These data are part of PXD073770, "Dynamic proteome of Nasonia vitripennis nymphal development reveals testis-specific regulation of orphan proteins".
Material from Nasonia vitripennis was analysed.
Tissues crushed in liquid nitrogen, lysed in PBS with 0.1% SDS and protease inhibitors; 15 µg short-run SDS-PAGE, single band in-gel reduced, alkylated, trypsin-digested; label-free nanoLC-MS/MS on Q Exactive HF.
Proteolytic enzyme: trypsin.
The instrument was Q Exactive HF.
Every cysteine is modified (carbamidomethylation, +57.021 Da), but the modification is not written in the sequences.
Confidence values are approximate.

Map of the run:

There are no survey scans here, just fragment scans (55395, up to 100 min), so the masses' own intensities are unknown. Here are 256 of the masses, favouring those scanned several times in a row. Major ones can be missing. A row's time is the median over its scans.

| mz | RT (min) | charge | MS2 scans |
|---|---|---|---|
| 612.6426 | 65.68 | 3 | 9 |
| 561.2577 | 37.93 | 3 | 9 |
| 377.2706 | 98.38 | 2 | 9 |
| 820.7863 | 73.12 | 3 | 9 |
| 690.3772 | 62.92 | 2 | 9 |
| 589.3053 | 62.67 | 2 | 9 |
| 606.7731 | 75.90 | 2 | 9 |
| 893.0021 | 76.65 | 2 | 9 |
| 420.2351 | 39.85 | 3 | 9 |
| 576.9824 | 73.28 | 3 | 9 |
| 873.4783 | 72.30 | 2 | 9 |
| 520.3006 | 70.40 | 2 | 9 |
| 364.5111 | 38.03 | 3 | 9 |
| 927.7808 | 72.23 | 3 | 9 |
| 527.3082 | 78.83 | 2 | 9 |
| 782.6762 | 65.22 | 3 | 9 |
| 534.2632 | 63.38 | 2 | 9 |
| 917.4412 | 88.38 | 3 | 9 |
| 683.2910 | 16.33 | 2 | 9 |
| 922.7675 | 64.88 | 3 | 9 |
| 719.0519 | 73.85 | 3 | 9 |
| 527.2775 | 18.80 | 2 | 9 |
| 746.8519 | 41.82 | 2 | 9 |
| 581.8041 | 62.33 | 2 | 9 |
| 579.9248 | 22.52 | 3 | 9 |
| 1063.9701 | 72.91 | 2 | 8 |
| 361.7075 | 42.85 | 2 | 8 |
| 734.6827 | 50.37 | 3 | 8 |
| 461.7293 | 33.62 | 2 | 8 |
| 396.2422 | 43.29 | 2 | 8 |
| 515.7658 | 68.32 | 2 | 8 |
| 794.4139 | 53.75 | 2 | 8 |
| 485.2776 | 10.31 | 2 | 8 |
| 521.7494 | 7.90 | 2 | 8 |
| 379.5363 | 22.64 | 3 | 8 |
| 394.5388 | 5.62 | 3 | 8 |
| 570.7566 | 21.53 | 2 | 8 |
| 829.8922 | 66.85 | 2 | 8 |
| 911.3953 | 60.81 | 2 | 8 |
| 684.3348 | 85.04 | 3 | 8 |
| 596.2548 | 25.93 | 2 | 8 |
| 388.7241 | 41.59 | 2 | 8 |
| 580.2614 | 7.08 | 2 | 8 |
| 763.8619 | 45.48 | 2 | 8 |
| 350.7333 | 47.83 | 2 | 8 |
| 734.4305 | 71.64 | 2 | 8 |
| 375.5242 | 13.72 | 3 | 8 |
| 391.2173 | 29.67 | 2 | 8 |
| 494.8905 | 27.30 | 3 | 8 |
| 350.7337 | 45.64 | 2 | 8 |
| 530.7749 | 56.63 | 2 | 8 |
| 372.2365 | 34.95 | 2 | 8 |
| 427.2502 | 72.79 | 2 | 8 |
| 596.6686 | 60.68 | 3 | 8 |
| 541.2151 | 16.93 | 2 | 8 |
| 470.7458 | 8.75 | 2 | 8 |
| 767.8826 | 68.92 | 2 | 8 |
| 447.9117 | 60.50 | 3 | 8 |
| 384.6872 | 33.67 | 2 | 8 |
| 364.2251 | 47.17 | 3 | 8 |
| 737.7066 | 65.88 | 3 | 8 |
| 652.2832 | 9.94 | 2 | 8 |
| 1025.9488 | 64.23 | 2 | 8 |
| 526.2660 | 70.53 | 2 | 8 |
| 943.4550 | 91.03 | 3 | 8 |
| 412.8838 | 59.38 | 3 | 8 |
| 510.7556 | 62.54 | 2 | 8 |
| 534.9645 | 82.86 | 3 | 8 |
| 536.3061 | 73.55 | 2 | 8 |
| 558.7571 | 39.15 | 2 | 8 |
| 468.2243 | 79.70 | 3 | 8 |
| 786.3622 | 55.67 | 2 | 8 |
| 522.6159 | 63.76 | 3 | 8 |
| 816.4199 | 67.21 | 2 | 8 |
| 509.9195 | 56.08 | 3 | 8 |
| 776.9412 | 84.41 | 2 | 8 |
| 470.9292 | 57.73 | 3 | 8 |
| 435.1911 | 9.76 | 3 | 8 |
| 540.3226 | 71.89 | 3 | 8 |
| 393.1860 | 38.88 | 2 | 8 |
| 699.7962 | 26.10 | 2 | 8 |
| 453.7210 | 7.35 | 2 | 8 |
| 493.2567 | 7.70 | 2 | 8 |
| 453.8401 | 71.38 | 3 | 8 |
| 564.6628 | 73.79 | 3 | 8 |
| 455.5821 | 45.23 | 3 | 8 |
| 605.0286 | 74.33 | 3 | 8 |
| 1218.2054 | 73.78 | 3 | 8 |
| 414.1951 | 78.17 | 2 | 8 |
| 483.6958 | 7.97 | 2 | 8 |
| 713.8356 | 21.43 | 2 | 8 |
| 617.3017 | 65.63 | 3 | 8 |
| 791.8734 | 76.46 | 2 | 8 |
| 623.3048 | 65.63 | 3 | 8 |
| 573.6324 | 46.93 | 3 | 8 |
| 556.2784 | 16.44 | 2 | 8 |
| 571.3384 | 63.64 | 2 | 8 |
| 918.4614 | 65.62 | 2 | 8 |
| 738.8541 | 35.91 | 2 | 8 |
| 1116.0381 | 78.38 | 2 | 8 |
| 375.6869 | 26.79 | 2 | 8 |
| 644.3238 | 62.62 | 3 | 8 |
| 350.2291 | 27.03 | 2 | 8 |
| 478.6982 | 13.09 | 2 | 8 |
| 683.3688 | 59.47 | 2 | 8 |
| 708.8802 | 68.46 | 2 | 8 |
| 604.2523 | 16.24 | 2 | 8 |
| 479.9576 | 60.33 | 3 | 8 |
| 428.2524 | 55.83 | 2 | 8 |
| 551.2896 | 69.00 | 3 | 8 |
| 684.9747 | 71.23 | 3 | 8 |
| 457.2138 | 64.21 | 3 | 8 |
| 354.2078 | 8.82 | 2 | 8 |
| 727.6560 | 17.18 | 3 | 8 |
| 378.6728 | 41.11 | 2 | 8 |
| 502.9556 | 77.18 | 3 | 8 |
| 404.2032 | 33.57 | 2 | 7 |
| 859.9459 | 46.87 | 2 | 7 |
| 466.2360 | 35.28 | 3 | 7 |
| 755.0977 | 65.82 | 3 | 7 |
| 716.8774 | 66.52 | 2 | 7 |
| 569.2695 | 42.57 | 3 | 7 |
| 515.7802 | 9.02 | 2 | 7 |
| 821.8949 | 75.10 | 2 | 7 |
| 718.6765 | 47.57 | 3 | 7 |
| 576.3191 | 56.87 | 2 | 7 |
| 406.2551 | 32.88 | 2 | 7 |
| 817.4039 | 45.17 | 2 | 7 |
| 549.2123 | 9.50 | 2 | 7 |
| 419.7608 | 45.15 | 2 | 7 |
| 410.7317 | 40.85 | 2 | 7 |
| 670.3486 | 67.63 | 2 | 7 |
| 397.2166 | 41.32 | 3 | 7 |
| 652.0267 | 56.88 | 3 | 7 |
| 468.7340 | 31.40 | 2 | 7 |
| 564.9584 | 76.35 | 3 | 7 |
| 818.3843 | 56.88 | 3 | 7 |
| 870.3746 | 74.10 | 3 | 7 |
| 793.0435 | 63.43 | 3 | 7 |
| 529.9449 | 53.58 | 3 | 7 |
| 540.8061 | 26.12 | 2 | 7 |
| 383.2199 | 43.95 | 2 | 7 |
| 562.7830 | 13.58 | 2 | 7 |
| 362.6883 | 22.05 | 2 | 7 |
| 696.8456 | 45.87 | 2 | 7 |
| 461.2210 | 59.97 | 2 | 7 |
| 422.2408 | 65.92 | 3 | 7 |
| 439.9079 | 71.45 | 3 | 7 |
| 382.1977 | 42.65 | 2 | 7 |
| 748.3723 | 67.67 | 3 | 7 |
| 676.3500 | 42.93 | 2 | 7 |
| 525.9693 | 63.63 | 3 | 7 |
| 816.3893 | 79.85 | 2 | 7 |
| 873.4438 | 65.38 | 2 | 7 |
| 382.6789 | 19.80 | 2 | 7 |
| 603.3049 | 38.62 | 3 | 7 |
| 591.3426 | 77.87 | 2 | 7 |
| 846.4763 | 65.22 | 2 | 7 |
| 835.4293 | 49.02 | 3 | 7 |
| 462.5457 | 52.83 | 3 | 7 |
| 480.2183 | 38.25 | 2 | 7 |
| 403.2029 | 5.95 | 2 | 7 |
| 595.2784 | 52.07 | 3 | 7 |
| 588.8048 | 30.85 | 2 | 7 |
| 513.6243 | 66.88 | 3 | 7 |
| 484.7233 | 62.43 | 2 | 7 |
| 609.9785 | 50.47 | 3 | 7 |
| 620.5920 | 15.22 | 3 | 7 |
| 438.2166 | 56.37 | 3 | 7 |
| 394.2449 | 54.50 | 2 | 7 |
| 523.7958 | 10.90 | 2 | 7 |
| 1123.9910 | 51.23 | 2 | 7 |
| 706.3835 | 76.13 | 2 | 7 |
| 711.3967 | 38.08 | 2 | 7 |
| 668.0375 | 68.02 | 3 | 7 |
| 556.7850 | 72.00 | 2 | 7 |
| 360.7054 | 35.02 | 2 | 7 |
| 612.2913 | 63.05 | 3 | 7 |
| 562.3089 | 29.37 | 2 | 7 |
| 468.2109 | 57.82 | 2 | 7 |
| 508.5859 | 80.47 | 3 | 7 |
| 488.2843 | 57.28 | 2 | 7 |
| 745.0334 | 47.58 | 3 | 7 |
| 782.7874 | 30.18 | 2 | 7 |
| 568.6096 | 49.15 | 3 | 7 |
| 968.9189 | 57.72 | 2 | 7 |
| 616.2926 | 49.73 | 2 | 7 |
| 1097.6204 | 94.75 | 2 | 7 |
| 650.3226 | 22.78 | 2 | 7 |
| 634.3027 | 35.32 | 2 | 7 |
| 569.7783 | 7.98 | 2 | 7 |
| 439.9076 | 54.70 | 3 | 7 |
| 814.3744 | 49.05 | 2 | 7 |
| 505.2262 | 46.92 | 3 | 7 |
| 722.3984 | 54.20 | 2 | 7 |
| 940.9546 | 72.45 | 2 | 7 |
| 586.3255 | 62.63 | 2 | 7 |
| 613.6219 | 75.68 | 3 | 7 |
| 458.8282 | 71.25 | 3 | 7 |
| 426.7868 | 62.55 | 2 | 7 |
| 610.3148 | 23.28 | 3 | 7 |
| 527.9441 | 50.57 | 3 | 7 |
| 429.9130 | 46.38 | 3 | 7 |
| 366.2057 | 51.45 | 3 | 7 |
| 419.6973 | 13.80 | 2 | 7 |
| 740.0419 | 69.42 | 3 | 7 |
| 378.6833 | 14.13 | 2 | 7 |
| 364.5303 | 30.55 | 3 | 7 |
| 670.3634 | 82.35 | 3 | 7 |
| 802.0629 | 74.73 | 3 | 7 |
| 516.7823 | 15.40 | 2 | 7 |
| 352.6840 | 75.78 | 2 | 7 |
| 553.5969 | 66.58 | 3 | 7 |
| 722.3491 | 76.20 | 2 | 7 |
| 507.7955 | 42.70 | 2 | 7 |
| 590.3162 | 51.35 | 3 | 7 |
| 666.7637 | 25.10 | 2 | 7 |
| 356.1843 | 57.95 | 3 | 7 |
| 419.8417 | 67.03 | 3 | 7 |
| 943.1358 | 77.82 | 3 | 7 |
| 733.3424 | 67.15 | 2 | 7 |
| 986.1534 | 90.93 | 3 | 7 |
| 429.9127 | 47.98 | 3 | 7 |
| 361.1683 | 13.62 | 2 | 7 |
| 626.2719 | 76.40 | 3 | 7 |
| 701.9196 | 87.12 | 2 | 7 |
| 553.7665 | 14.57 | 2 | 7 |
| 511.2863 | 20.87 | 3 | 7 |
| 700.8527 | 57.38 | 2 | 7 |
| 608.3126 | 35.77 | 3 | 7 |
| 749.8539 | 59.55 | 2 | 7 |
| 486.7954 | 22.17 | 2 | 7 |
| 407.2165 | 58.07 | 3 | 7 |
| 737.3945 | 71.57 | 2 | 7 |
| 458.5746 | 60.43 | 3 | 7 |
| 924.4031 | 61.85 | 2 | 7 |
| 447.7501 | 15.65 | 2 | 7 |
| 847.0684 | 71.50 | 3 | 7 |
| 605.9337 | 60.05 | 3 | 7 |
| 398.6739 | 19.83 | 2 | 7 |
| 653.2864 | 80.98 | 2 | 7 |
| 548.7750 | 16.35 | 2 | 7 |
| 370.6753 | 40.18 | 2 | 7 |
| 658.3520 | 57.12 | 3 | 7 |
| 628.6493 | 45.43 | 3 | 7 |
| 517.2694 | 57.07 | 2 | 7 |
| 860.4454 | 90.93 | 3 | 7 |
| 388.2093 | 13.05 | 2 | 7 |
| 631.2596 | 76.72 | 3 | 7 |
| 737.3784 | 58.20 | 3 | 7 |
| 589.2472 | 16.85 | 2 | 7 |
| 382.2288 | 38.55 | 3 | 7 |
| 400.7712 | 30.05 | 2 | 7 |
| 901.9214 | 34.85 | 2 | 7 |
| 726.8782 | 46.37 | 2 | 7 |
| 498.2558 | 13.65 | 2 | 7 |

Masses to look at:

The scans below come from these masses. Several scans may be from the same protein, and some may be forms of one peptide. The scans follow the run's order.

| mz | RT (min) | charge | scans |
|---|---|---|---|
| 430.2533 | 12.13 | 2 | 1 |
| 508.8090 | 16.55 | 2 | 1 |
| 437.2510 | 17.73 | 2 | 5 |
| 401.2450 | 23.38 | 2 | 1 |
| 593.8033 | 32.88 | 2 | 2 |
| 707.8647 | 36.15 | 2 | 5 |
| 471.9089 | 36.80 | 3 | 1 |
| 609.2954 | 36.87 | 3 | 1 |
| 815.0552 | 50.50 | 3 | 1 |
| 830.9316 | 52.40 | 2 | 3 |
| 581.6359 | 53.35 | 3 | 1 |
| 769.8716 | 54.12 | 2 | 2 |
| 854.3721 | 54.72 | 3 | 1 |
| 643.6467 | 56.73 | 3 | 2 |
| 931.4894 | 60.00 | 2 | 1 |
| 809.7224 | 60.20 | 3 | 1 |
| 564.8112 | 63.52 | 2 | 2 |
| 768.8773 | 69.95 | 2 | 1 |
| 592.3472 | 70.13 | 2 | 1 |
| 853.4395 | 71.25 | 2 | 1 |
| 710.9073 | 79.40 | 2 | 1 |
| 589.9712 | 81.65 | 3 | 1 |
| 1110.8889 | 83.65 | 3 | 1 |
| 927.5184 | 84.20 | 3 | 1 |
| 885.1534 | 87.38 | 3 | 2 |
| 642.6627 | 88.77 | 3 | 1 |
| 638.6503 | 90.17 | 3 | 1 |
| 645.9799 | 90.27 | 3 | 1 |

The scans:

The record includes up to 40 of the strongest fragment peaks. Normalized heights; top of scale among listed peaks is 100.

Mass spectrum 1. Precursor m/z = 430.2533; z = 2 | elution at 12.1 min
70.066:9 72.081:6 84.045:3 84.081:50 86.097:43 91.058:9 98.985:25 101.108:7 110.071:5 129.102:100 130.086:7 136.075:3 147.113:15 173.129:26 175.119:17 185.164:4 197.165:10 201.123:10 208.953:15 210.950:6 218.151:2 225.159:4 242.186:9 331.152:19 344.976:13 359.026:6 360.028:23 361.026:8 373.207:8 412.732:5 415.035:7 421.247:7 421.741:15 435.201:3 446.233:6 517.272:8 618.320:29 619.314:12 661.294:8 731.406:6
Proposed sequence: KLTAGVDR
Confidence in the match: near certain
From: Nuclear protein localization protein 4 homolog (A0A7M7TDU7)
Peak labels: 175.12 [y1+], 446.23 [y4+], 517.27 [y5+], 618.32 [y6+], 731.41 [y7+], 242.19 [b2+], 225.16 [b2-NH3+], 101.11 [a1+], 421.25 [p-H2O++], 421.74 [p-NH3++], 72.08 [immonium V], 84.08 [immonium K-NH3], 86.10 [immonium L/I]

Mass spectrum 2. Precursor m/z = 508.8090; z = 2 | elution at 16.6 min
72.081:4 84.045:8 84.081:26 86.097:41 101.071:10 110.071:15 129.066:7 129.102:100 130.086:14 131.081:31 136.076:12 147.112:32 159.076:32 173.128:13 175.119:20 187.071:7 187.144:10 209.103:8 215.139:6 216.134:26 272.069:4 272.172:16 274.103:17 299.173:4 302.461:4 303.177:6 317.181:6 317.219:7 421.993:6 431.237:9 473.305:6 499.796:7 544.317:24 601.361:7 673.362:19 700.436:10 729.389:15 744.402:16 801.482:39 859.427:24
Proposed sequence: SKTVQGVGLK
Confidence in the match: near certain
From: Nuclear protein localization protein 4 homolog (A0A7M7TDU7)
Peak labels: 147.11 [y1+], 317.22 [y3+], 473.31 [y5+], 601.36 [y6+], 700.44 [y7+], 801.48 [y8+], 216.13 [b2+], 317.18 [b3+], 544.32 [b5+], 129.10 [y1-H2O+], 130.09 [y1-NH3+], 299.17 [b3-H2O+], 499.80 [p-H2O++], 72.08 [immonium V], 84.05 [immonium Q-NH3], 84.08 [immonium K-NH3], 86.10 [immonium L/I], 101.07 [immonium Q]
Likely interfering peptide: SADAELQQR/2 at m/z 509.25, with 159.08 [b2+], 175.12 [y1+], 274.10 [b3+], 303.18 [y2+], 431.24 [y3+], 673.36 [y5+], 744.40 [y6+], 859.43 [y7+]

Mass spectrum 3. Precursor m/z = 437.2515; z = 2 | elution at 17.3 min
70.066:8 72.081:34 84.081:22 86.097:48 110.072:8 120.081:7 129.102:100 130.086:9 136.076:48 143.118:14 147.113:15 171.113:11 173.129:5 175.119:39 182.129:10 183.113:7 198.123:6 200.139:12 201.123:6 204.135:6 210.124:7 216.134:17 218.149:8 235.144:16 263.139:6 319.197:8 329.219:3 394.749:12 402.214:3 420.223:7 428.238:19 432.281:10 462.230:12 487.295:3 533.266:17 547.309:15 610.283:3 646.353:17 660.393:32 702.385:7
Proposed sequence: unassigned

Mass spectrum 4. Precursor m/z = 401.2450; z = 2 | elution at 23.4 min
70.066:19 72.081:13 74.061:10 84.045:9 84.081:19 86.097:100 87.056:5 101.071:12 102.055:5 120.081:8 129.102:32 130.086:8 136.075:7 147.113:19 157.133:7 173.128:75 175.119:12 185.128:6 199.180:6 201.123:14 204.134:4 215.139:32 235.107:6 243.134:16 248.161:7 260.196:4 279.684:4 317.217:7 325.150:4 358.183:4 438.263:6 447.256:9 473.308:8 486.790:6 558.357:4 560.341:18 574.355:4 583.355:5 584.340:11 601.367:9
Against scan 2, this peptide measures about 215.13 Da lighter. The peaks in common include scan 2's y1+, y3+, y5+ and y6+.
Proposed sequence: TVQGVGLK
Confidence in the match: near certain
From: Nuclear protein localization protein 4 homolog (A0A7M7TDU7)
Peak labels: 147.11 [y1+], 260.20 [y2+], 317.22 [y3+], 473.31 [y5+], 601.37 [y6+], 201.12 [b2+], 129.10 [y1-H2O+], 130.09 [y1-NH3+], 584.34 [y6-NH3+], 74.06 [a1+], 173.13 [a2+], 72.08 [immonium V], 84.05 [immonium Q-NH3], 84.08 [immonium K-NH3], 86.10 [immonium L/I], 101.07 [immonium Q]

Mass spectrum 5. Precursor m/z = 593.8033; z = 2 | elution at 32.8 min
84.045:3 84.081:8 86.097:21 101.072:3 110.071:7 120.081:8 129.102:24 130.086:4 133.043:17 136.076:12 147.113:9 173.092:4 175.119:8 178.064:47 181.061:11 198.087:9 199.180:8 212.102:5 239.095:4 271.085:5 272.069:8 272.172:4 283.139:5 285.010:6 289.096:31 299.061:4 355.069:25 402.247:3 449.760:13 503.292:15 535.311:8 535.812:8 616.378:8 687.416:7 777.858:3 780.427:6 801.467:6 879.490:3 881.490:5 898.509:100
Proposed sequence: CQPNAITLNR
Confidence in the match: near certain
From: Nuclear protein localization protein 4 homolog (A0A7M7TDU7)
Peak labels: 175.12 [y1+], 402.25 [y3+], 503.29 [y4+], 616.38 [y5+], 687.42 [y6+], 801.47 [y7+], 898.51 [y8+], 449.76 [y8++], 289.10 [b2+], 881.49 [y8-NH3+], 271.09 [b2-H2O+], 272.07 [b2-NH3+], 133.04 [a1+], 212.10 [internal PN], 283.14 [internal PNA], 84.05 [immonium Q-NH3], 86.10 [immonium L/I], 101.07 [immonium Q]

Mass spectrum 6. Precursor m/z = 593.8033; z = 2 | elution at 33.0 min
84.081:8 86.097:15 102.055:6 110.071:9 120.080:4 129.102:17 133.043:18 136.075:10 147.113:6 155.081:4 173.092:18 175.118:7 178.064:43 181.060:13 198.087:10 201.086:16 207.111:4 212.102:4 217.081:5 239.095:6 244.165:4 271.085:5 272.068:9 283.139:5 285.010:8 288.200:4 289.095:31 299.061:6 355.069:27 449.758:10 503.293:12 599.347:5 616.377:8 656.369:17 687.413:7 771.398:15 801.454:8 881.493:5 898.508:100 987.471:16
The same precursor as scan 5 and at about the same time. The peaks in common include that scan's b2+, y1+, y4+, y5+, y6+, y7+, y8+ and y8++.
Proposed sequence: CQPNAITLNR
Confidence in the match: near certain
From: Nuclear protein localization protein 4 homolog (A0A7M7TDU7)
Peak labels: 175.12 [y1+], 503.29 [y4+], 616.38 [y5+], 687.41 [y6+], 801.45 [y7+], 898.51 [y8+], 449.76 [y8++], 289.10 [b2+], 599.35 [y5-NH3+], 271.09 [b2-H2O+], 272.07 [b2-NH3+], 133.04 [a1+], 212.10 [internal PN], 283.14 [internal PNA], 86.10 [immonium L/I]

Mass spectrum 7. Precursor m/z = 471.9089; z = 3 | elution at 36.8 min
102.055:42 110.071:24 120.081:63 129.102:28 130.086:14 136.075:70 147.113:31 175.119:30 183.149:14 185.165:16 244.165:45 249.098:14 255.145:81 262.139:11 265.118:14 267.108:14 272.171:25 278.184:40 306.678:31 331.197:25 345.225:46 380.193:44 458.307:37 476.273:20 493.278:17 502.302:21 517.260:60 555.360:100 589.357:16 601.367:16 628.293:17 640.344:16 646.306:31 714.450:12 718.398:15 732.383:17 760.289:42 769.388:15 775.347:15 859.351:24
Proposed sequence: YEQHSDVPLGIR
Confidence in the match: very likely
From: Nuclear protein localization protein 4 homolog (A0A7M7TDU7)
Peak labels: 175.12 [y1+], 345.23 [y3+], 458.31 [y4+], 555.36 [y5+], 278.18 [y5++], 760.29 [b6+], 859.35 [b7+], 265.12 [a2+], 102.06 [immonium E], 110.07 [immonium H], 136.08 [immonium Y]
Likely interfering peptide: LEHLFEEGESPK/3 at m/z 472.23, with 147.11 [y1+], 244.17 [y2+], 331.20 [y3+], 380.19 [b3+], 493.28 [b4+], 517.26 [y5+], 640.34 [b5+], 646.31 [y6+], 769.39 [b6+], 775.35 [y7+]

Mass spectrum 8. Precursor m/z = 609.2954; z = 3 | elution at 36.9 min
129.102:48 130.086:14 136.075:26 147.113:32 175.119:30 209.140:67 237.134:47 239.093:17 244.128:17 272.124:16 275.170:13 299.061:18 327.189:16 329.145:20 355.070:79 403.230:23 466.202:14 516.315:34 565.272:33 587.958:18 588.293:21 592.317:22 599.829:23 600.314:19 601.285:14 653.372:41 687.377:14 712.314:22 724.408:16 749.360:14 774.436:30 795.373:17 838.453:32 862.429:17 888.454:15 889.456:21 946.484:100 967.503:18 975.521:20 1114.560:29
Proposed sequence: HVDNVM[Oxidation]FENAHLVER
Confidence in the match: near certain
From: Nuclear protein localization protein 4 homolog (A0A7M7TDU7)
Peak labels: 175.12 [y1+], 403.23 [y3+], 516.32 [y4+], 653.37 [y5+], 327.19 [y5++], 724.41 [y6+], 838.45 [y7+], 967.50 [y8+], 1114.56 [y9+], 795.37 [y13++], 237.13 [b2+], 466.20 [b4+], 565.27 [b5+], 712.31 [b6+], 209.14 [a2+], 587.96 [p-CH4SO+++], 329.15 [internal VDN], 588.29 [p-CH4SO+++ isotope]

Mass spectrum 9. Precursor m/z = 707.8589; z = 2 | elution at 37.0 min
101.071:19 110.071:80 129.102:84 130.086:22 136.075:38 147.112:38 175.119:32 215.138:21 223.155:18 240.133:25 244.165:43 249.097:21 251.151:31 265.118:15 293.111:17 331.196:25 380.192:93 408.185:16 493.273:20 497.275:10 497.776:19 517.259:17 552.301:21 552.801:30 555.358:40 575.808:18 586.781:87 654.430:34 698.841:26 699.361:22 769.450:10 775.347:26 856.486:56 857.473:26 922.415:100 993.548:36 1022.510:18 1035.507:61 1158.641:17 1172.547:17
Proposed sequence: YEQHSDVPLGIR via the M+1 peak
Confidence in the match: near certain
From: Nuclear protein localization protein 4 homolog (A0A7M7TDU7)
Peak labels: 175.12 [y1+], 555.36 [y5+], 654.43 [y6+], 769.45 [y7+], 856.49 [y8+], 993.55 [y9+], 497.28 [y9++], 293.11 [b2+], 552.30 [y10-H2O++], 552.80 [y10-NH3++], 265.12 [a2+], 698.84 [p-NH3++], 101.07 [immonium Q], 110.07 [immonium H], 136.08 [immonium Y], 497.78 [y9++ isotope]

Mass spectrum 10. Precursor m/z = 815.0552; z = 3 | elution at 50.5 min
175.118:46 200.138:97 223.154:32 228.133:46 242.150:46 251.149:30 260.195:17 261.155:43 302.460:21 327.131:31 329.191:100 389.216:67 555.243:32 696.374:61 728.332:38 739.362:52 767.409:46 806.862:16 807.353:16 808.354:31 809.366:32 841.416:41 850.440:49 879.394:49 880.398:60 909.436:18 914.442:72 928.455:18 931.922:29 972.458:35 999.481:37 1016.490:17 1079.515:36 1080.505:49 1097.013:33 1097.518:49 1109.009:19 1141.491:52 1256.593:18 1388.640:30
Proposed sequence: NIESHFLSAQECIM[Oxidation]AGHIQNK
Confidence in the match: near certain
From: Nuclear protein localization protein 4 homolog (A0A7M7TDU7)
Peak labels: 261.16 [y2+], 389.22 [y3+], 696.37 [y6+], 767.41 [y7+], 914.44 [y8+], 228.13 [b2+], 728.33 [b6+], 841.42 [b7+], 928.46 [b8+], 999.48 [b9+], 1256.59 [b11+], 200.14 [a2+], 809.37 [p-NH3+++]

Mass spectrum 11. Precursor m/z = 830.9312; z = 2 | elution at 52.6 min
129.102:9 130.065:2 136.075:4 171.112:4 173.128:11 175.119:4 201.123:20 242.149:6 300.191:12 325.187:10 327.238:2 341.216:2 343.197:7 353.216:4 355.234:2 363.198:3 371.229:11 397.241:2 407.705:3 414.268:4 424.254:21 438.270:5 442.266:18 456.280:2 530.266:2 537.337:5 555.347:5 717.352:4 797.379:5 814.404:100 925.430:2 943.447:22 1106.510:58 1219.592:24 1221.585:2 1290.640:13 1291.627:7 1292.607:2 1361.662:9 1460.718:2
Proposed sequence: TVVAAIYEPPQESTR
Confidence in the match: near certain
From: Nuclear protein localization protein 4 homolog (A0A7M7TDU7)
Peak labels: 175.12 [y1+], 363.20 [y3+], 717.35 [y6+], 814.40 [y7+], 407.71 [y7++], 943.45 [y8+], 1106.51 [y9+], 1219.59 [y10+], 1290.64 [y11+], 1361.66 [y12+], 201.12 [b2+], 300.19 [b3+], 371.23 [b4+], 442.27 [b5+], 555.35 [b6+], 797.38 [y7-NH3+], 925.43 [y8-H2O+], 353.22 [b4-H2O+], 424.25 [b5-H2O+], 537.34 [b6-H2O+], 173.13 [a2+], 414.27 [a5+], 171.11 [internal VA], 242.15 [internal VAA], 341.22 [internal VVAA], 355.23 [internal VAAI], 136.08 [immonium Y]

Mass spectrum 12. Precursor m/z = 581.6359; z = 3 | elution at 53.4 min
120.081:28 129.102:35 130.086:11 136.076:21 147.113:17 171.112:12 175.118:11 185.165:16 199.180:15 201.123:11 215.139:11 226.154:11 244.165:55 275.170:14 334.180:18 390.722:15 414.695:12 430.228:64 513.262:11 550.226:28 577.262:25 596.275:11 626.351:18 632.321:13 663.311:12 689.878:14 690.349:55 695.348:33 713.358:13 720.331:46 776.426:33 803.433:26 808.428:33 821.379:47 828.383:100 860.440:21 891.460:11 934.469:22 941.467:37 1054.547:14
Proposed sequence: TSVGHNVLLTGLCDAGK via the M+1 peak
Confidence in the match: near certain
From: Signal recognition particle receptor subunit beta (A0A7M7QHK7)
Peak labels: 147.11 [y1+], 275.17 [y3+], 550.23 [y5+], 663.31 [y6+], 720.33 [y7+], 821.38 [y8+], 934.47 [y9+], 596.28 [b6+], 695.35 [b7+], 808.43 [b8+], 129.10 [y1-H2O+], 130.09 [y1-NH3+], 690.35 [y13-H2O++]

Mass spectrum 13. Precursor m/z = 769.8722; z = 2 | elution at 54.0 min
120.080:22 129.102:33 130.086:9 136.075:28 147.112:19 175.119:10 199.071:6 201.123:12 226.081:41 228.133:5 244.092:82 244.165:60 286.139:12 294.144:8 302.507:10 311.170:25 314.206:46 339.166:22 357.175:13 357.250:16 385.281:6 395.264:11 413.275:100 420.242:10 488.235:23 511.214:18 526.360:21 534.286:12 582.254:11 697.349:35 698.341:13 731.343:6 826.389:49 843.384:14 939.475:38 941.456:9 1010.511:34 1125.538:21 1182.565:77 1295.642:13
Proposed sequence: ENIGDALEYNSSVK
Confidence in the match: near certain
From: Signal recognition particle receptor subunit beta (A0A7M7QHK7)
Peak labels: 147.11 [y1+], 420.24 [y4+], 534.29 [y5+], 697.35 [y6+], 826.39 [y7+], 939.48 [y8+], 1010.51 [y9+], 1125.54 [y10+], 1182.57 [y11+], 1295.64 [y12+], 244.09 [b2+], 357.18 [b3+], 129.10 [y1-H2O+], 130.09 [y1-NH3+], 226.08 [b2-H2O+], 339.17 [b3-H2O+], 511.21 [b5-H2O+], 582.25 [b6-H2O+], 228.13 [internal NI], 286.14 [internal IGD], 136.08 [immonium Y]

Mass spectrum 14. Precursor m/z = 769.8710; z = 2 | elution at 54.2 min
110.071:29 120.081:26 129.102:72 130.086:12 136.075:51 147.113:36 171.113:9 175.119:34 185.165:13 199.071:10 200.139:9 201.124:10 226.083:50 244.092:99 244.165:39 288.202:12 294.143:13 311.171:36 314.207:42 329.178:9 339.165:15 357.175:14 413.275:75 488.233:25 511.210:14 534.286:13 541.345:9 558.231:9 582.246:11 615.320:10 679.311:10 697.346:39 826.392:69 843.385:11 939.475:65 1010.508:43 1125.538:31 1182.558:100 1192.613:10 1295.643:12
The same precursor as scan 13 and at about the same time. Recurring here: scan 13's y5+, y6+, y7+, y8+, y9+, y10+, y11+ and y12+.
Proposed sequence: ENIGDALEYNSSVK
Confidence in the match: near certain
From: Signal recognition particle receptor subunit beta (A0A7M7QHK7)
Peak labels: 147.11 [y1+], 534.29 [y5+], 697.35 [y6+], 826.39 [y7+], 939.48 [y8+], 1010.51 [y9+], 1125.54 [y10+], 1182.56 [y11+], 1295.64 [y12+], 244.09 [b2+], 357.18 [b3+], 129.10 [y1-H2O+], 130.09 [y1-NH3+], 226.08 [b2-H2O+], 339.17 [b3-H2O+], 511.21 [b5-H2O+], 582.25 [b6-H2O+], 329.18 [a3+], 171.11 [internal IG], 136.08 [immonium Y]

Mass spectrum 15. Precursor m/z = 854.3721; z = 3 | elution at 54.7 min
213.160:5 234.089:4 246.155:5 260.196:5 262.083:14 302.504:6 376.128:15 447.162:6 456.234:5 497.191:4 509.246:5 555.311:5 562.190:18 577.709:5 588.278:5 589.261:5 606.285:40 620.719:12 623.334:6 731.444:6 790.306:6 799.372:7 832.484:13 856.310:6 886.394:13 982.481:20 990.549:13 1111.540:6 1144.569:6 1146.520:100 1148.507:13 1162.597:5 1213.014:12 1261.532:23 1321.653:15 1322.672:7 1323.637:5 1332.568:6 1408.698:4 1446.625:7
Proposed sequence: HGANGCCVHCSPLEPFDEAYLK
Confidence in the match: very likely
From: Nuclear protein localization protein 4 homolog (A0A7M7TDU7)
Peak labels: 260.20 [y2+], 623.33 [y5+], 982.48 [y8+], 1111.54 [y9+], 1321.65 [y11+], 1408.70 [y12+], 1148.51 [y19++], 856.31 [b8+], 497.19 [b9++], 620.72 [b11++], 790.31 [b14++]

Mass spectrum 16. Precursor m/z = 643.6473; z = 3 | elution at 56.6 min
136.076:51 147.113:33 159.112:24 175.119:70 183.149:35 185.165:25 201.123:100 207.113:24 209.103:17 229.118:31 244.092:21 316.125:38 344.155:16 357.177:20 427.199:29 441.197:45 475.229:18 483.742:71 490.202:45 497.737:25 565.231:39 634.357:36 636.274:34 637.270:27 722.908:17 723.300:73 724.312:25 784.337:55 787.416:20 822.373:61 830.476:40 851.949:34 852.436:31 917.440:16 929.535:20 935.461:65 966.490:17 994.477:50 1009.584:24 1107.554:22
Proposed sequence: TTTLSSSGSIETGFHEFK
Confidence in the match: toss-up
Other candidates: LSYNQQNAEHNTRPTR (long shot)
From: Uncharacterized protein (A0A7M7QGY7), if the peptide is right
Peak labels, taking the likeliest candidate: 147.11 [y1+], 994.48 [y8+], 497.74 [y8++], 1107.55 [y9+], 822.37 [b9+], 935.46 [b10+], 917.44 [b10-H2O+]

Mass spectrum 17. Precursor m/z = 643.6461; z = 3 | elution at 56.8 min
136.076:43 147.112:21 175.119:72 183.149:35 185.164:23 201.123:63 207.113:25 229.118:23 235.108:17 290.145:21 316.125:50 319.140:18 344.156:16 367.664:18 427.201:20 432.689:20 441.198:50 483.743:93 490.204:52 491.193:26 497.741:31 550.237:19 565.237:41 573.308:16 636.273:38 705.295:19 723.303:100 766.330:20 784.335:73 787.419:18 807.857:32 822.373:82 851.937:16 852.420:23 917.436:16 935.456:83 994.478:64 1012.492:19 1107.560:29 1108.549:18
Proposed sequence: TTTLSSSGSIETGFHEFK
Confidence in the match: toss-up
From: Uncharacterized protein (A0A7M7QGY7), if the peptide is right
Peak labels: 147.11 [y1+], 994.48 [y8+], 497.74 [y8++], 1107.56 [y9+], 822.37 [b9+], 935.46 [b10+]

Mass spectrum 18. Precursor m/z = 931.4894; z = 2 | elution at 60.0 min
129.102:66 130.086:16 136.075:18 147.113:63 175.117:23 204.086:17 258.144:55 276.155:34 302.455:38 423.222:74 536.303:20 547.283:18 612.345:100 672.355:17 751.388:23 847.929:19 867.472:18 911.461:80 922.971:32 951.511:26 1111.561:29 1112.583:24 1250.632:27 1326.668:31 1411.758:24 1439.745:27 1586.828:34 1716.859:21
Proposed sequence: RVEVQPSDTVSQLFEK
Confidence in the match: very likely
From: Nuclear protein localization protein 4 homolog (A0A7M7TDU7)
Peak labels: 147.11 [y1+], 276.16 [y2+], 423.22 [y3+], 536.30 [y4+], 751.39 [y6+], 951.51 [y8+], 1250.63 [y11+], 612.35 [b5+], 911.46 [b8+], 1111.56 [b10+], 1326.67 [b12+], 1439.75 [b13+], 1586.83 [b14+], 129.10 [y1-H2O+], 130.09 [y1-NH3+], 258.14 [y2-H2O+], 547.28 [b10-H2O++], 1411.76 [a13+], 922.97 [p-NH3++]

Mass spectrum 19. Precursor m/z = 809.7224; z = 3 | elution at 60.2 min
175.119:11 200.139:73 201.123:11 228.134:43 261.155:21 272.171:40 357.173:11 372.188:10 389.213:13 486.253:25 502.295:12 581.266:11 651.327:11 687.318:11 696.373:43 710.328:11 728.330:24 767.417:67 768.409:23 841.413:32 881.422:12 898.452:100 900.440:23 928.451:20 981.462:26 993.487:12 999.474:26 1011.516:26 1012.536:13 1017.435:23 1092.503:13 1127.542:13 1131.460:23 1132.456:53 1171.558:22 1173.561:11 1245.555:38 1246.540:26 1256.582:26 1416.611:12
Relative to scan 10, the neutral mass is about 16.00 Da lighter. Recurring here: scan 10's b7+, b8+, b9+, b11+, y2+, y3+, y6+ and y7+. Moved by the same mass: that scan's y8+ to 898.45.
Proposed sequence: NIESHFLSAQECIMAGHIQNK
Confidence in the match: near certain
From: Nuclear protein localization protein 4 homolog (A0A7M7TDU7)
Peak labels: 261.16 [y2+], 389.21 [y3+], 502.30 [y4+], 696.37 [y6+], 767.42 [y7+], 898.45 [y8+], 1171.56 [y10+], 228.13 [b2+], 357.17 [b3+], 581.27 [b5+], 728.33 [b6+], 841.41 [b7+], 928.45 [b8+], 999.47 [b9+], 1127.54 [b10+], 1256.58 [b11+], 1416.61 [b12+], 372.19 [y3-NH3+], 881.42 [y8-NH3+], 710.33 [b6-H2O+], 981.46 [b9-H2O+], 200.14 [a2+], 201.12 [internal LS]

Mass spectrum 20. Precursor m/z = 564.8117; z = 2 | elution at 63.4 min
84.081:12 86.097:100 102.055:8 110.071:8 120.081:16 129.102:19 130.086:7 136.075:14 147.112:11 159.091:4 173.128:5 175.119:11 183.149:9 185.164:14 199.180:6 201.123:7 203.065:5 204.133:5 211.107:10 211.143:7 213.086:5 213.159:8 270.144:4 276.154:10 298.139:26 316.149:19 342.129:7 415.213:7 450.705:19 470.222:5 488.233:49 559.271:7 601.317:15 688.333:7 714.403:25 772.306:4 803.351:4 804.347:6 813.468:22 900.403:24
Proposed sequence: DSIVLLPDEK
Confidence in the match: near certain
From: Nuclear protein localization protein 4 homolog (A0A7M7TDU7)
Peak labels: 147.11 [y1+], 276.15 [y2+], 488.23 [y4+], 601.32 [y5+], 714.40 [y6+], 813.47 [y7+], 203.07 [b2+], 316.15 [b3+], 415.21 [b4+], 129.10 [y1-H2O+], 130.09 [y1-NH3+], 470.22 [y4-H2O+], 298.14 [b3-H2O+], 173.13 [internal SI-CO], 183.15 [internal LP-CO], 185.16 [internal IV-CO], 201.12 [internal SI], 211.14 [internal LP], 213.09 [internal PD], 213.16 [internal IV], 342.13 [internal PDE], 84.08 [immonium K-NH3], 86.10 [immonium L/I], 102.06 [immonium E]

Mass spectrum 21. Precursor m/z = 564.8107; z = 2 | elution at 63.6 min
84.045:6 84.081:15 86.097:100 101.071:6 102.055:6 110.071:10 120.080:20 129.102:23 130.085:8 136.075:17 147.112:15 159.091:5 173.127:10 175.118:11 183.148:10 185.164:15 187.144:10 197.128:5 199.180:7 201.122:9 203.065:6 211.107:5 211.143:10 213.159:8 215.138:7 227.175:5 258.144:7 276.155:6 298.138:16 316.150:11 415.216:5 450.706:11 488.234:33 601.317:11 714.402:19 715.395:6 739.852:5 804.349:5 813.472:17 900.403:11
Same precursor as scan 20 and at about the same time. Shared peaks include that scan's b3+, b4+, y1+, y2+, y4+, y5+, y6+ and y7+.
Proposed sequence: DSIVLLPDEK
Confidence in the match: near certain
From: Nuclear protein localization protein 4 homolog (A0A7M7TDU7)
Peak labels: 147.11 [y1+], 276.16 [y2+], 488.23 [y4+], 601.32 [y5+], 714.40 [y6+], 813.47 [y7+], 203.07 [b2+], 316.15 [b3+], 415.22 [b4+], 129.10 [y1-H2O+], 130.09 [y1-NH3+], 258.14 [y2-H2O+], 298.14 [b3-H2O+], 173.13 [internal SI-CO], 183.15 [internal LP-CO], 185.16 [internal IV-CO], 199.18 [internal LL-CO], 201.12 [internal SI], 211.14 [internal LP], 213.16 [internal IV], 227.18 [internal LL], 84.05 [immonium E-H2O], 84.08 [immonium K-NH3], 86.10 [immonium L/I], 102.06 [immonium E]

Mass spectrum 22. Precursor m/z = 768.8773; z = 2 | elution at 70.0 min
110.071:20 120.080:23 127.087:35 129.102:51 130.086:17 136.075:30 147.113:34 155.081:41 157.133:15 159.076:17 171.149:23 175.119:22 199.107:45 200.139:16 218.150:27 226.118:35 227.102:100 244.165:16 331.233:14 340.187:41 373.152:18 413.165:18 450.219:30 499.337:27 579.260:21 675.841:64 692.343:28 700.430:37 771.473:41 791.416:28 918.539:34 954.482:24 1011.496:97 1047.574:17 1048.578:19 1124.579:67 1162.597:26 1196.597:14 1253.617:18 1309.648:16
Proposed sequence: DAPELGYVIESTDK
Confidence in the match: near certain
From: Nuclear protein localization protein 4 homolog (A0A7M7TDU7)
Peak labels: 147.11 [y1+], 450.22 [y4+], 579.26 [y5+], 692.34 [y6+], 791.42 [y7+], 954.48 [y8+], 1011.50 [y9+], 1124.58 [y10+], 1253.62 [y11+], 675.84 [y12++], 413.17 [b4+], 129.10 [y1-H2O+], 130.09 [y1-NH3+], 159.08 [a2+], 340.19 [internal PEL], 136.08 [immonium Y]
Likely interfering peptide: GPAM[Oxidation]DEFAGALQLAK/2 at m/z 767.88, with 155.08 [b2+], 218.15 [y2+], 226.12 [b3+], 331.23 [y3+], 373.15 [b4+], 700.43 [y7+], 771.47 [y8+], 918.54 [y9+], 1047.57 [y10+], 1309.65 [y12+]

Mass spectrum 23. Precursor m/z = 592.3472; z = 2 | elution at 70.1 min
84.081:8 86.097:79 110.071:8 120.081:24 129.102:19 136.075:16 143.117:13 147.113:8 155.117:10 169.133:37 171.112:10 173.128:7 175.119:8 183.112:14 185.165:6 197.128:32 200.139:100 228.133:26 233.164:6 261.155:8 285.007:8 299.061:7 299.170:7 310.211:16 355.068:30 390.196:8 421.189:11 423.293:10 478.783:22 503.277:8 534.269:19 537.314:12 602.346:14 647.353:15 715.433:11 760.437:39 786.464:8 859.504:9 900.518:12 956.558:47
Proposed sequence: NIPVLILCNK
Confidence in the match: near certain
From: Signal recognition particle receptor subunit beta (A0A7M7QHK7)
Peak labels: 147.11 [y1+], 261.16 [y2+], 421.19 [y3+], 534.27 [y4+], 647.35 [y5+], 760.44 [y6+], 859.50 [y7+], 956.56 [y8+], 478.78 [y8++], 228.13 [b2+], 129.10 [y1-H2O+], 200.14 [a2+], 169.13 [internal PV-CO], 197.13 [internal PV], 310.21 [internal IPV], 423.29 [internal IPVL], 84.08 [immonium K-NH3], 86.10 [immonium L/I]
Likely interfering peptide: GLLNAIVINEK/2 at m/z 592.36, with 171.11 [b2+], 390.20 [y3+], 602.35 [y5+], 715.43 [y6+], 900.52 [y8+]

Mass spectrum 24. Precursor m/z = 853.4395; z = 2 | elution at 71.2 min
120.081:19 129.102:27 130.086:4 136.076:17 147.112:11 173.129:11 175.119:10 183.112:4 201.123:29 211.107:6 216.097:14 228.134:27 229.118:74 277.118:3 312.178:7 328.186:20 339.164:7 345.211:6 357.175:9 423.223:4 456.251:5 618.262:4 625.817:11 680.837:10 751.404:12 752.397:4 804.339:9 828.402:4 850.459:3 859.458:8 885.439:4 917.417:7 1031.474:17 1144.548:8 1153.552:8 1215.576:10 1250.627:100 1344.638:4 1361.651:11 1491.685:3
Relative to scan 18, this peptide measures about 156.10 Da lighter. Recurring here: scan 18's y1+, y3+, y6+ and y11+. Shifted by that mass: that scan's b5+ to 456.25 (b4+ here).
Proposed sequence: VEVQPSDTVSQLFEK
Confidence in the match: near certain
From: Nuclear protein localization protein 4 homolog (A0A7M7TDU7)
Peak labels: 147.11 [y1+], 423.22 [y3+], 751.40 [y6+], 850.46 [y7+], 1250.63 [y11+], 625.82 [y11++], 229.12 [b2+], 328.19 [b3+], 456.25 [b4+], 129.10 [y1-H2O+], 130.09 [y1-NH3+], 1361.65 [y12-NH3+], 680.84 [y12-H2O++], 211.11 [b2-H2O+], 201.12 [a2+], 216.10 [internal SQ], 228.13 [internal VQ], 277.12 [internal FE], 339.16 [internal EVQ-H2O], 357.18 [internal EVQ], 120.08 [immonium F]

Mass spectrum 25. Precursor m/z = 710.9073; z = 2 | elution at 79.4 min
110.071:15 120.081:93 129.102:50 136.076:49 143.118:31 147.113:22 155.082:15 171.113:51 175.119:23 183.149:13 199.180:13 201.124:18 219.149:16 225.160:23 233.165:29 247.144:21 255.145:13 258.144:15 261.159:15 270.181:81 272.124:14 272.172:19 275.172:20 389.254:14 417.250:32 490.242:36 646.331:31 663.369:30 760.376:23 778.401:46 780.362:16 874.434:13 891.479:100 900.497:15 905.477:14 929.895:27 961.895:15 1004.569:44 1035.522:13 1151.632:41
Proposed sequence: GLVFIIDSSTIQK
Confidence in the match: near certain
From: Signal recognition particle receptor subunit beta (A0A7M7QHK7)
Peak labels: 147.11 [y1+], 275.17 [y2+], 663.37 [y6+], 778.40 [y7+], 891.48 [y8+], 1004.57 [y9+], 1151.63 [y10+], 171.11 [b2+], 270.18 [b3+], 417.25 [b4+], 129.10 [y1-H2O+], 258.14 [y2-NH3+], 760.38 [y7-H2O+], 143.12 [a2+], 389.25 [a4+], 219.15 [internal VF-CO], 233.17 [internal FI-CO], 247.14 [internal VF], 261.16 [internal FI], 120.08 [immonium F]

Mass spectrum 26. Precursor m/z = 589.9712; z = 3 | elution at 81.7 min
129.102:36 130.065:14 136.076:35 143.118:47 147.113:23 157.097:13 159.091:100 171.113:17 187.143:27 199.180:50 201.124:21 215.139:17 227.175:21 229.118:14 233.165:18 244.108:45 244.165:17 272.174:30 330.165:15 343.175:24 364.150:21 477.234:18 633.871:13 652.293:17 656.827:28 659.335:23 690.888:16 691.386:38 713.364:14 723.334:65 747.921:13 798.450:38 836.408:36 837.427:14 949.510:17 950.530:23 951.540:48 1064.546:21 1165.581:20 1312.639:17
Proposed sequence: VGWIFTDLIADDM[Oxidation]KK
Confidence in the match: near certain
From: Nuclear protein localization protein 4 homolog (A0A7M7TDU7)
Peak labels: 147.11 [y1+], 652.29 [y5+], 723.33 [y6+], 836.41 [y7+], 949.51 [y8+], 1064.55 [y9+], 1165.58 [y10+], 1312.64 [y11+], 656.83 [y11++], 713.36 [y12++], 157.10 [b2+], 343.18 [b3+], 659.34 [y6-CH4SO+], 129.10 [a2+], 330.17 [internal TDL], 364.15 [internal FTD], 477.23 [internal IFTD], 159.09 [immonium W]

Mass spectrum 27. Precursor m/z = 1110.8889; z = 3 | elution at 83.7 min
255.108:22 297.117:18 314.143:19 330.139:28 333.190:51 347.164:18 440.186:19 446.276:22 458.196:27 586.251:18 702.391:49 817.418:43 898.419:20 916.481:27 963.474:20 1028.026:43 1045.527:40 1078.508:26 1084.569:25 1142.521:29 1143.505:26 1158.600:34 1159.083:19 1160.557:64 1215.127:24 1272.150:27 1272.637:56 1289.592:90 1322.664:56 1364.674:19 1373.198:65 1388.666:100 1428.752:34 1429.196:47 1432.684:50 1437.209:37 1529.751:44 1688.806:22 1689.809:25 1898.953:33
Proposed sequence: GSQGQQTTNNFLRPLSNVVEDEVDQQLWK
Confidence in the match: near certain
From: Nuclear protein localization protein 4 homolog (A0A7M7TDU7)
Peak labels: 333.19 [y2+], 446.28 [y3+], 702.39 [y5+], 817.42 [y6+], 916.48 [y7+], 1045.53 [y8+], 1160.56 [y9+], 1289.59 [y10+], 1388.67 [y11+], 1688.81 [y14+], 1898.95 [y16+], 1028.03 [y17++], 1084.57 [y18++], 1215.13 [y20++], 1272.15 [y21++], 1322.66 [y22++], 1373.20 [y23++], 1437.21 [y24++], 330.14 [b4+], 458.20 [b5+], 586.25 [b6+], 1432.68 [b13+], 1529.75 [b14+], 1364.67 [y23-NH3++], 255.11 [b3-H2O+], 440.19 [b5-H2O+], 963.47 [b18-NH3++], 314.14 [internal QGQ], 1689.81 [y14+ isotope]

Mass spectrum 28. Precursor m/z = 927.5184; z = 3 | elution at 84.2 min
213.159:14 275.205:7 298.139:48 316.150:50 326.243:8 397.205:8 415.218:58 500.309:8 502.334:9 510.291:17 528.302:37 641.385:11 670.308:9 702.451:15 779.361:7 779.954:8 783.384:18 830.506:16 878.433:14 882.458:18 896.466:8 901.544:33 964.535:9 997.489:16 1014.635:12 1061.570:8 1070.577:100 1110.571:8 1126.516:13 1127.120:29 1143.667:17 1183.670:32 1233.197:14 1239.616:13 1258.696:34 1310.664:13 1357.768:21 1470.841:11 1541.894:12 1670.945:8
Proposed sequence: DSIVLLPDEKEALVDELAQSLNLKK
Confidence in the match: near certain
From: Nuclear protein localization protein 4 homolog (A0A7M7TDU7)
Peak labels: 275.21 [y2+], 502.33 [y4+], 702.45 [y6+], 830.51 [y7+], 901.54 [y8+], 1014.64 [y9+], 1143.67 [y10+], 1258.70 [y11+], 1357.77 [y12+], 1470.84 [y13+], 1541.89 [y14+], 1670.95 [y15+], 964.54 [y17++], 1070.58 [y19++], 1127.12 [y20++], 1183.67 [y21++], 1233.20 [y22++], 316.15 [b3+], 415.22 [b4+], 528.30 [b5+], 641.39 [b6+], 1061.57 [y19-H2O++], 298.14 [b3-H2O+], 397.21 [b4-H2O+], 510.29 [b5-H2O+], 500.31 [a5+], 213.16 [internal IV], 326.24 [internal IVL]

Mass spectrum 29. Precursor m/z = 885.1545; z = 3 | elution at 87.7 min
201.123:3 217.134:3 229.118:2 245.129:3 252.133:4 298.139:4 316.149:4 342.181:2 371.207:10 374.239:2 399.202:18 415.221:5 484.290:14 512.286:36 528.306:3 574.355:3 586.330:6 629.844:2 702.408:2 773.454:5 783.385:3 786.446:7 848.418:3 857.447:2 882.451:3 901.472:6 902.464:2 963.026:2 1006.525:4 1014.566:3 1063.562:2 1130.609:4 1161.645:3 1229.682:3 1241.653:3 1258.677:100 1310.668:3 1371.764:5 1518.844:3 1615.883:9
Proposed sequence: DSIVLLPDEKEALVDELAQSLNLK via the M+1 peak
Confidence in the match: very likely
From: Nuclear protein localization protein 4 homolog (A0A7M7TDU7)
Peak labels: 374.24 [y3+], 574.36 [y5+], 702.41 [y6+], 773.45 [y7+], 1130.61 [y10+], 1229.68 [y11+], 1006.53 [y18++], 316.15 [b3+], 415.22 [b4+], 528.31 [b5+], 1310.67 [b12+], 298.14 [b3-H2O+]

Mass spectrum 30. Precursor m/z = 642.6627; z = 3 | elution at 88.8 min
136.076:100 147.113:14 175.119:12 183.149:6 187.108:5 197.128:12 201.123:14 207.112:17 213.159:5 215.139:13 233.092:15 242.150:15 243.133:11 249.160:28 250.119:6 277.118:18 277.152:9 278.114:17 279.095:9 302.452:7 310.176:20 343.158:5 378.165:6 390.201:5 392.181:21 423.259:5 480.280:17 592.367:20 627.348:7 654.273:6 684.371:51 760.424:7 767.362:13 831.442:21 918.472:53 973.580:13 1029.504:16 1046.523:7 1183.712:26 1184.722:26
Proposed sequence: IYDVFELQSFGFGLYK
Confidence in the match: near certain
From: Nuclear protein localization protein 4 homolog (A0A7M7TDU7)
Peak labels: 147.11 [y1+], 310.18 [y2+], 423.26 [y3+], 480.28 [y4+], 627.35 [y5+], 684.37 [y6+], 831.44 [y7+], 918.47 [y8+], 1046.52 [y9+], 277.15 [b2+], 392.18 [b3+], 767.36 [b6+], 1029.50 [y9-NH3+], 249.16 [a2+], 215.14 [internal EL-CO], 242.15 [internal LQ], 243.13 [internal EL], 277.12 [internal FE], 279.10 [internal YD], 378.17 [internal YDV], 390.20 [internal FEL], 136.08 [immonium Y]

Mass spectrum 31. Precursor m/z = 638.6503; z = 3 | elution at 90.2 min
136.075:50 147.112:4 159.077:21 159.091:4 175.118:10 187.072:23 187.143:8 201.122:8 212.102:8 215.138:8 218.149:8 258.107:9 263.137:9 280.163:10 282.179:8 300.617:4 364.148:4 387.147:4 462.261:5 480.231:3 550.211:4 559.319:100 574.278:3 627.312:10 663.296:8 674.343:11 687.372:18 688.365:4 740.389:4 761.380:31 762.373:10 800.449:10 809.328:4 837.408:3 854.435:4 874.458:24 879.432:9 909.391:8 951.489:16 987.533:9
Proposed sequence: DAAEYLYTLLSDPSLSR
Confidence in the match: very likely
From: Signal recognition particle receptor subunit beta (A0A7M7QHK7)
Peak labels: 175.12 [y1+], 462.26 [y4+], 559.32 [y5+], 280.16 [y5++], 674.34 [y6+], 761.38 [y7+], 874.46 [y8+], 987.53 [y9+], 187.07 [b2+], 258.11 [b3+], 387.15 [b4+], 550.21 [b5+], 663.30 [b6+], 909.39 [b8-H2O+], 159.08 [a2+], 187.14 [internal TL-CO], 201.12 [internal LS], 215.14 [internal TL], 364.15 [internal AEY], 136.08 [immonium Y]
Likely interfering peptide: LPAIYEIYPNLFFDAK/3 at m/z 638.67, with 147.11 [y1+], 218.15 [y2+], 282.18 [b3+], 627.31 [y5+], 687.37 [b6+], 740.39 [y6+], 800.45 [b7+], 854.44 [y7+], 951.49 [y8+]

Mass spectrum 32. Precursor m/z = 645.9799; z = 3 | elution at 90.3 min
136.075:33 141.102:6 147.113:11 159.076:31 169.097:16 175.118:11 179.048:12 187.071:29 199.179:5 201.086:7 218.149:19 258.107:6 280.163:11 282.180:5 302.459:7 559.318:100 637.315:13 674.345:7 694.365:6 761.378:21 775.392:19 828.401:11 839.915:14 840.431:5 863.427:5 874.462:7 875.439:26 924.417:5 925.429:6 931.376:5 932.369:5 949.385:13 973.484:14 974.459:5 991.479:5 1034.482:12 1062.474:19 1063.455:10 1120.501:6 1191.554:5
Proposed sequence: no reliable match

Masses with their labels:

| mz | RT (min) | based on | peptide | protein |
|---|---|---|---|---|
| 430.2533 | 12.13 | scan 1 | KLTAGVDR | Nuclear protein localization protein 4 homolog (A0A7M7TDU7) |
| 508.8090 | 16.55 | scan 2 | SKTVQGVGLK | Nuclear protein localization protein 4 homolog (A0A7M7TDU7) |
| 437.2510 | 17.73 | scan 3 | not assigned | - |
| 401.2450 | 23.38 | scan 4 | TVQGVGLK | Nuclear protein localization protein 4 homolog (A0A7M7TDU7) |
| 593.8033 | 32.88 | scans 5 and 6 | CQPNAITLNR | Nuclear protein localization protein 4 homolog (A0A7M7TDU7) |
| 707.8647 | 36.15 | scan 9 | YEQHSDVPLGIR via the M+1 peak | Nuclear protein localization protein 4 homolog (A0A7M7TDU7) |
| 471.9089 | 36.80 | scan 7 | YEQHSDVPLGIR | Nuclear protein localization protein 4 homolog (A0A7M7TDU7) |
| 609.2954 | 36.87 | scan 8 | HVDNVM[Oxidation]FENAHLVER | Nuclear protein localization protein 4 homolog (A0A7M7TDU7) |
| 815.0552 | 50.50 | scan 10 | NIESHFLSAQECIM[Oxidation]AGHIQNK | Nuclear protein localization protein 4 homolog (A0A7M7TDU7) |
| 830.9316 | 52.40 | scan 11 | TVVAAIYEPPQESTR | Nuclear protein localization protein 4 homolog (A0A7M7TDU7) |
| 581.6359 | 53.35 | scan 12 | TSVGHNVLLTGLCDAGK via the M+1 peak | Signal recognition particle receptor subunit beta (A0A7M7QHK7) |
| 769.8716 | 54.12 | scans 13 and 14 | ENIGDALEYNSSVK | Signal recognition particle receptor subunit beta (A0A7M7QHK7) |
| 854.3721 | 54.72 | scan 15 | HGANGCCVHCSPLEPFDEAYLK | Nuclear protein localization protein 4 homolog (A0A7M7TDU7) |
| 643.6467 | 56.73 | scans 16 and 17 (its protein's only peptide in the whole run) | TTTLSSSGSIETGFHEFK (uncertain) | Uncharacterized protein (A0A7M7QGY7), if the peptide is right (rests on one peptide) |
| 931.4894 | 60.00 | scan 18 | RVEVQPSDTVSQLFEK | Nuclear protein localization protein 4 homolog (A0A7M7TDU7) |
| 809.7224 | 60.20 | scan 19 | NIESHFLSAQECIMAGHIQNK | Nuclear protein localization protein 4 homolog (A0A7M7TDU7) |
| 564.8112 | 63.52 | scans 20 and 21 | DSIVLLPDEK | Nuclear protein localization protein 4 homolog (A0A7M7TDU7) |
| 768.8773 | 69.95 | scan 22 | DAPELGYVIESTDK | Nuclear protein localization protein 4 homolog (A0A7M7TDU7) |
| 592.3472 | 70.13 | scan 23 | NIPVLILCNK | Signal recognition particle receptor subunit beta (A0A7M7QHK7) |
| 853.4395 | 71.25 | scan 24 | VEVQPSDTVSQLFEK | Nuclear protein localization protein 4 homolog (A0A7M7TDU7) |
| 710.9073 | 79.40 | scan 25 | GLVFIIDSSTIQK | Signal recognition particle receptor subunit beta (A0A7M7QHK7) |
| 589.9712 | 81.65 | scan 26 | VGWIFTDLIADDM[Oxidation]KK | Nuclear protein localization protein 4 homolog (A0A7M7TDU7) |
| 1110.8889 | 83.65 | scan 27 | GSQGQQTTNNFLRPLSNVVEDEVDQQLWK | Nuclear protein localization protein 4 homolog (A0A7M7TDU7) |
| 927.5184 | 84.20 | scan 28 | DSIVLLPDEKEALVDELAQSLNLKK | Nuclear protein localization protein 4 homolog (A0A7M7TDU7) |
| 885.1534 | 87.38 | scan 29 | DSIVLLPDEKEALVDELAQSLNLK via the M+1 peak | Nuclear protein localization protein 4 homolog (A0A7M7TDU7) |
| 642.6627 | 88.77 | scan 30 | IYDVFELQSFGFGLYK | Nuclear protein localization protein 4 homolog (A0A7M7TDU7) |
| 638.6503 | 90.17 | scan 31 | DAAEYLYTLLSDPSLSR | Signal recognition particle receptor subunit beta (A0A7M7QHK7) |
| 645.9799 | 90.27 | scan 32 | not assigned | - |

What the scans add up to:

- Scans 1, 2, 4, 5, 6, 7, 8, 9, 10, 11, 15, 18, 19, 20, 21, 22, 24, 26, 27, 28, 29 and 30: 18 peptides of Nuclear protein localization protein 4 homolog (A0A7M7TDU7). These scans cover residues 19-50, 63-72, 114-142, 158-179, 194-201, 232-241, 246-260, 280-346, 354-374 and 429-442 of its 652 residues.
- Scans 12, 13, 14, 23, 25 and 31: 5 peptides of Signal recognition particle receptor subunit beta (A0A7M7QHK7). These scans cover residues 41-57, 78-91, 115-127 and 131-157 of its 245 residues.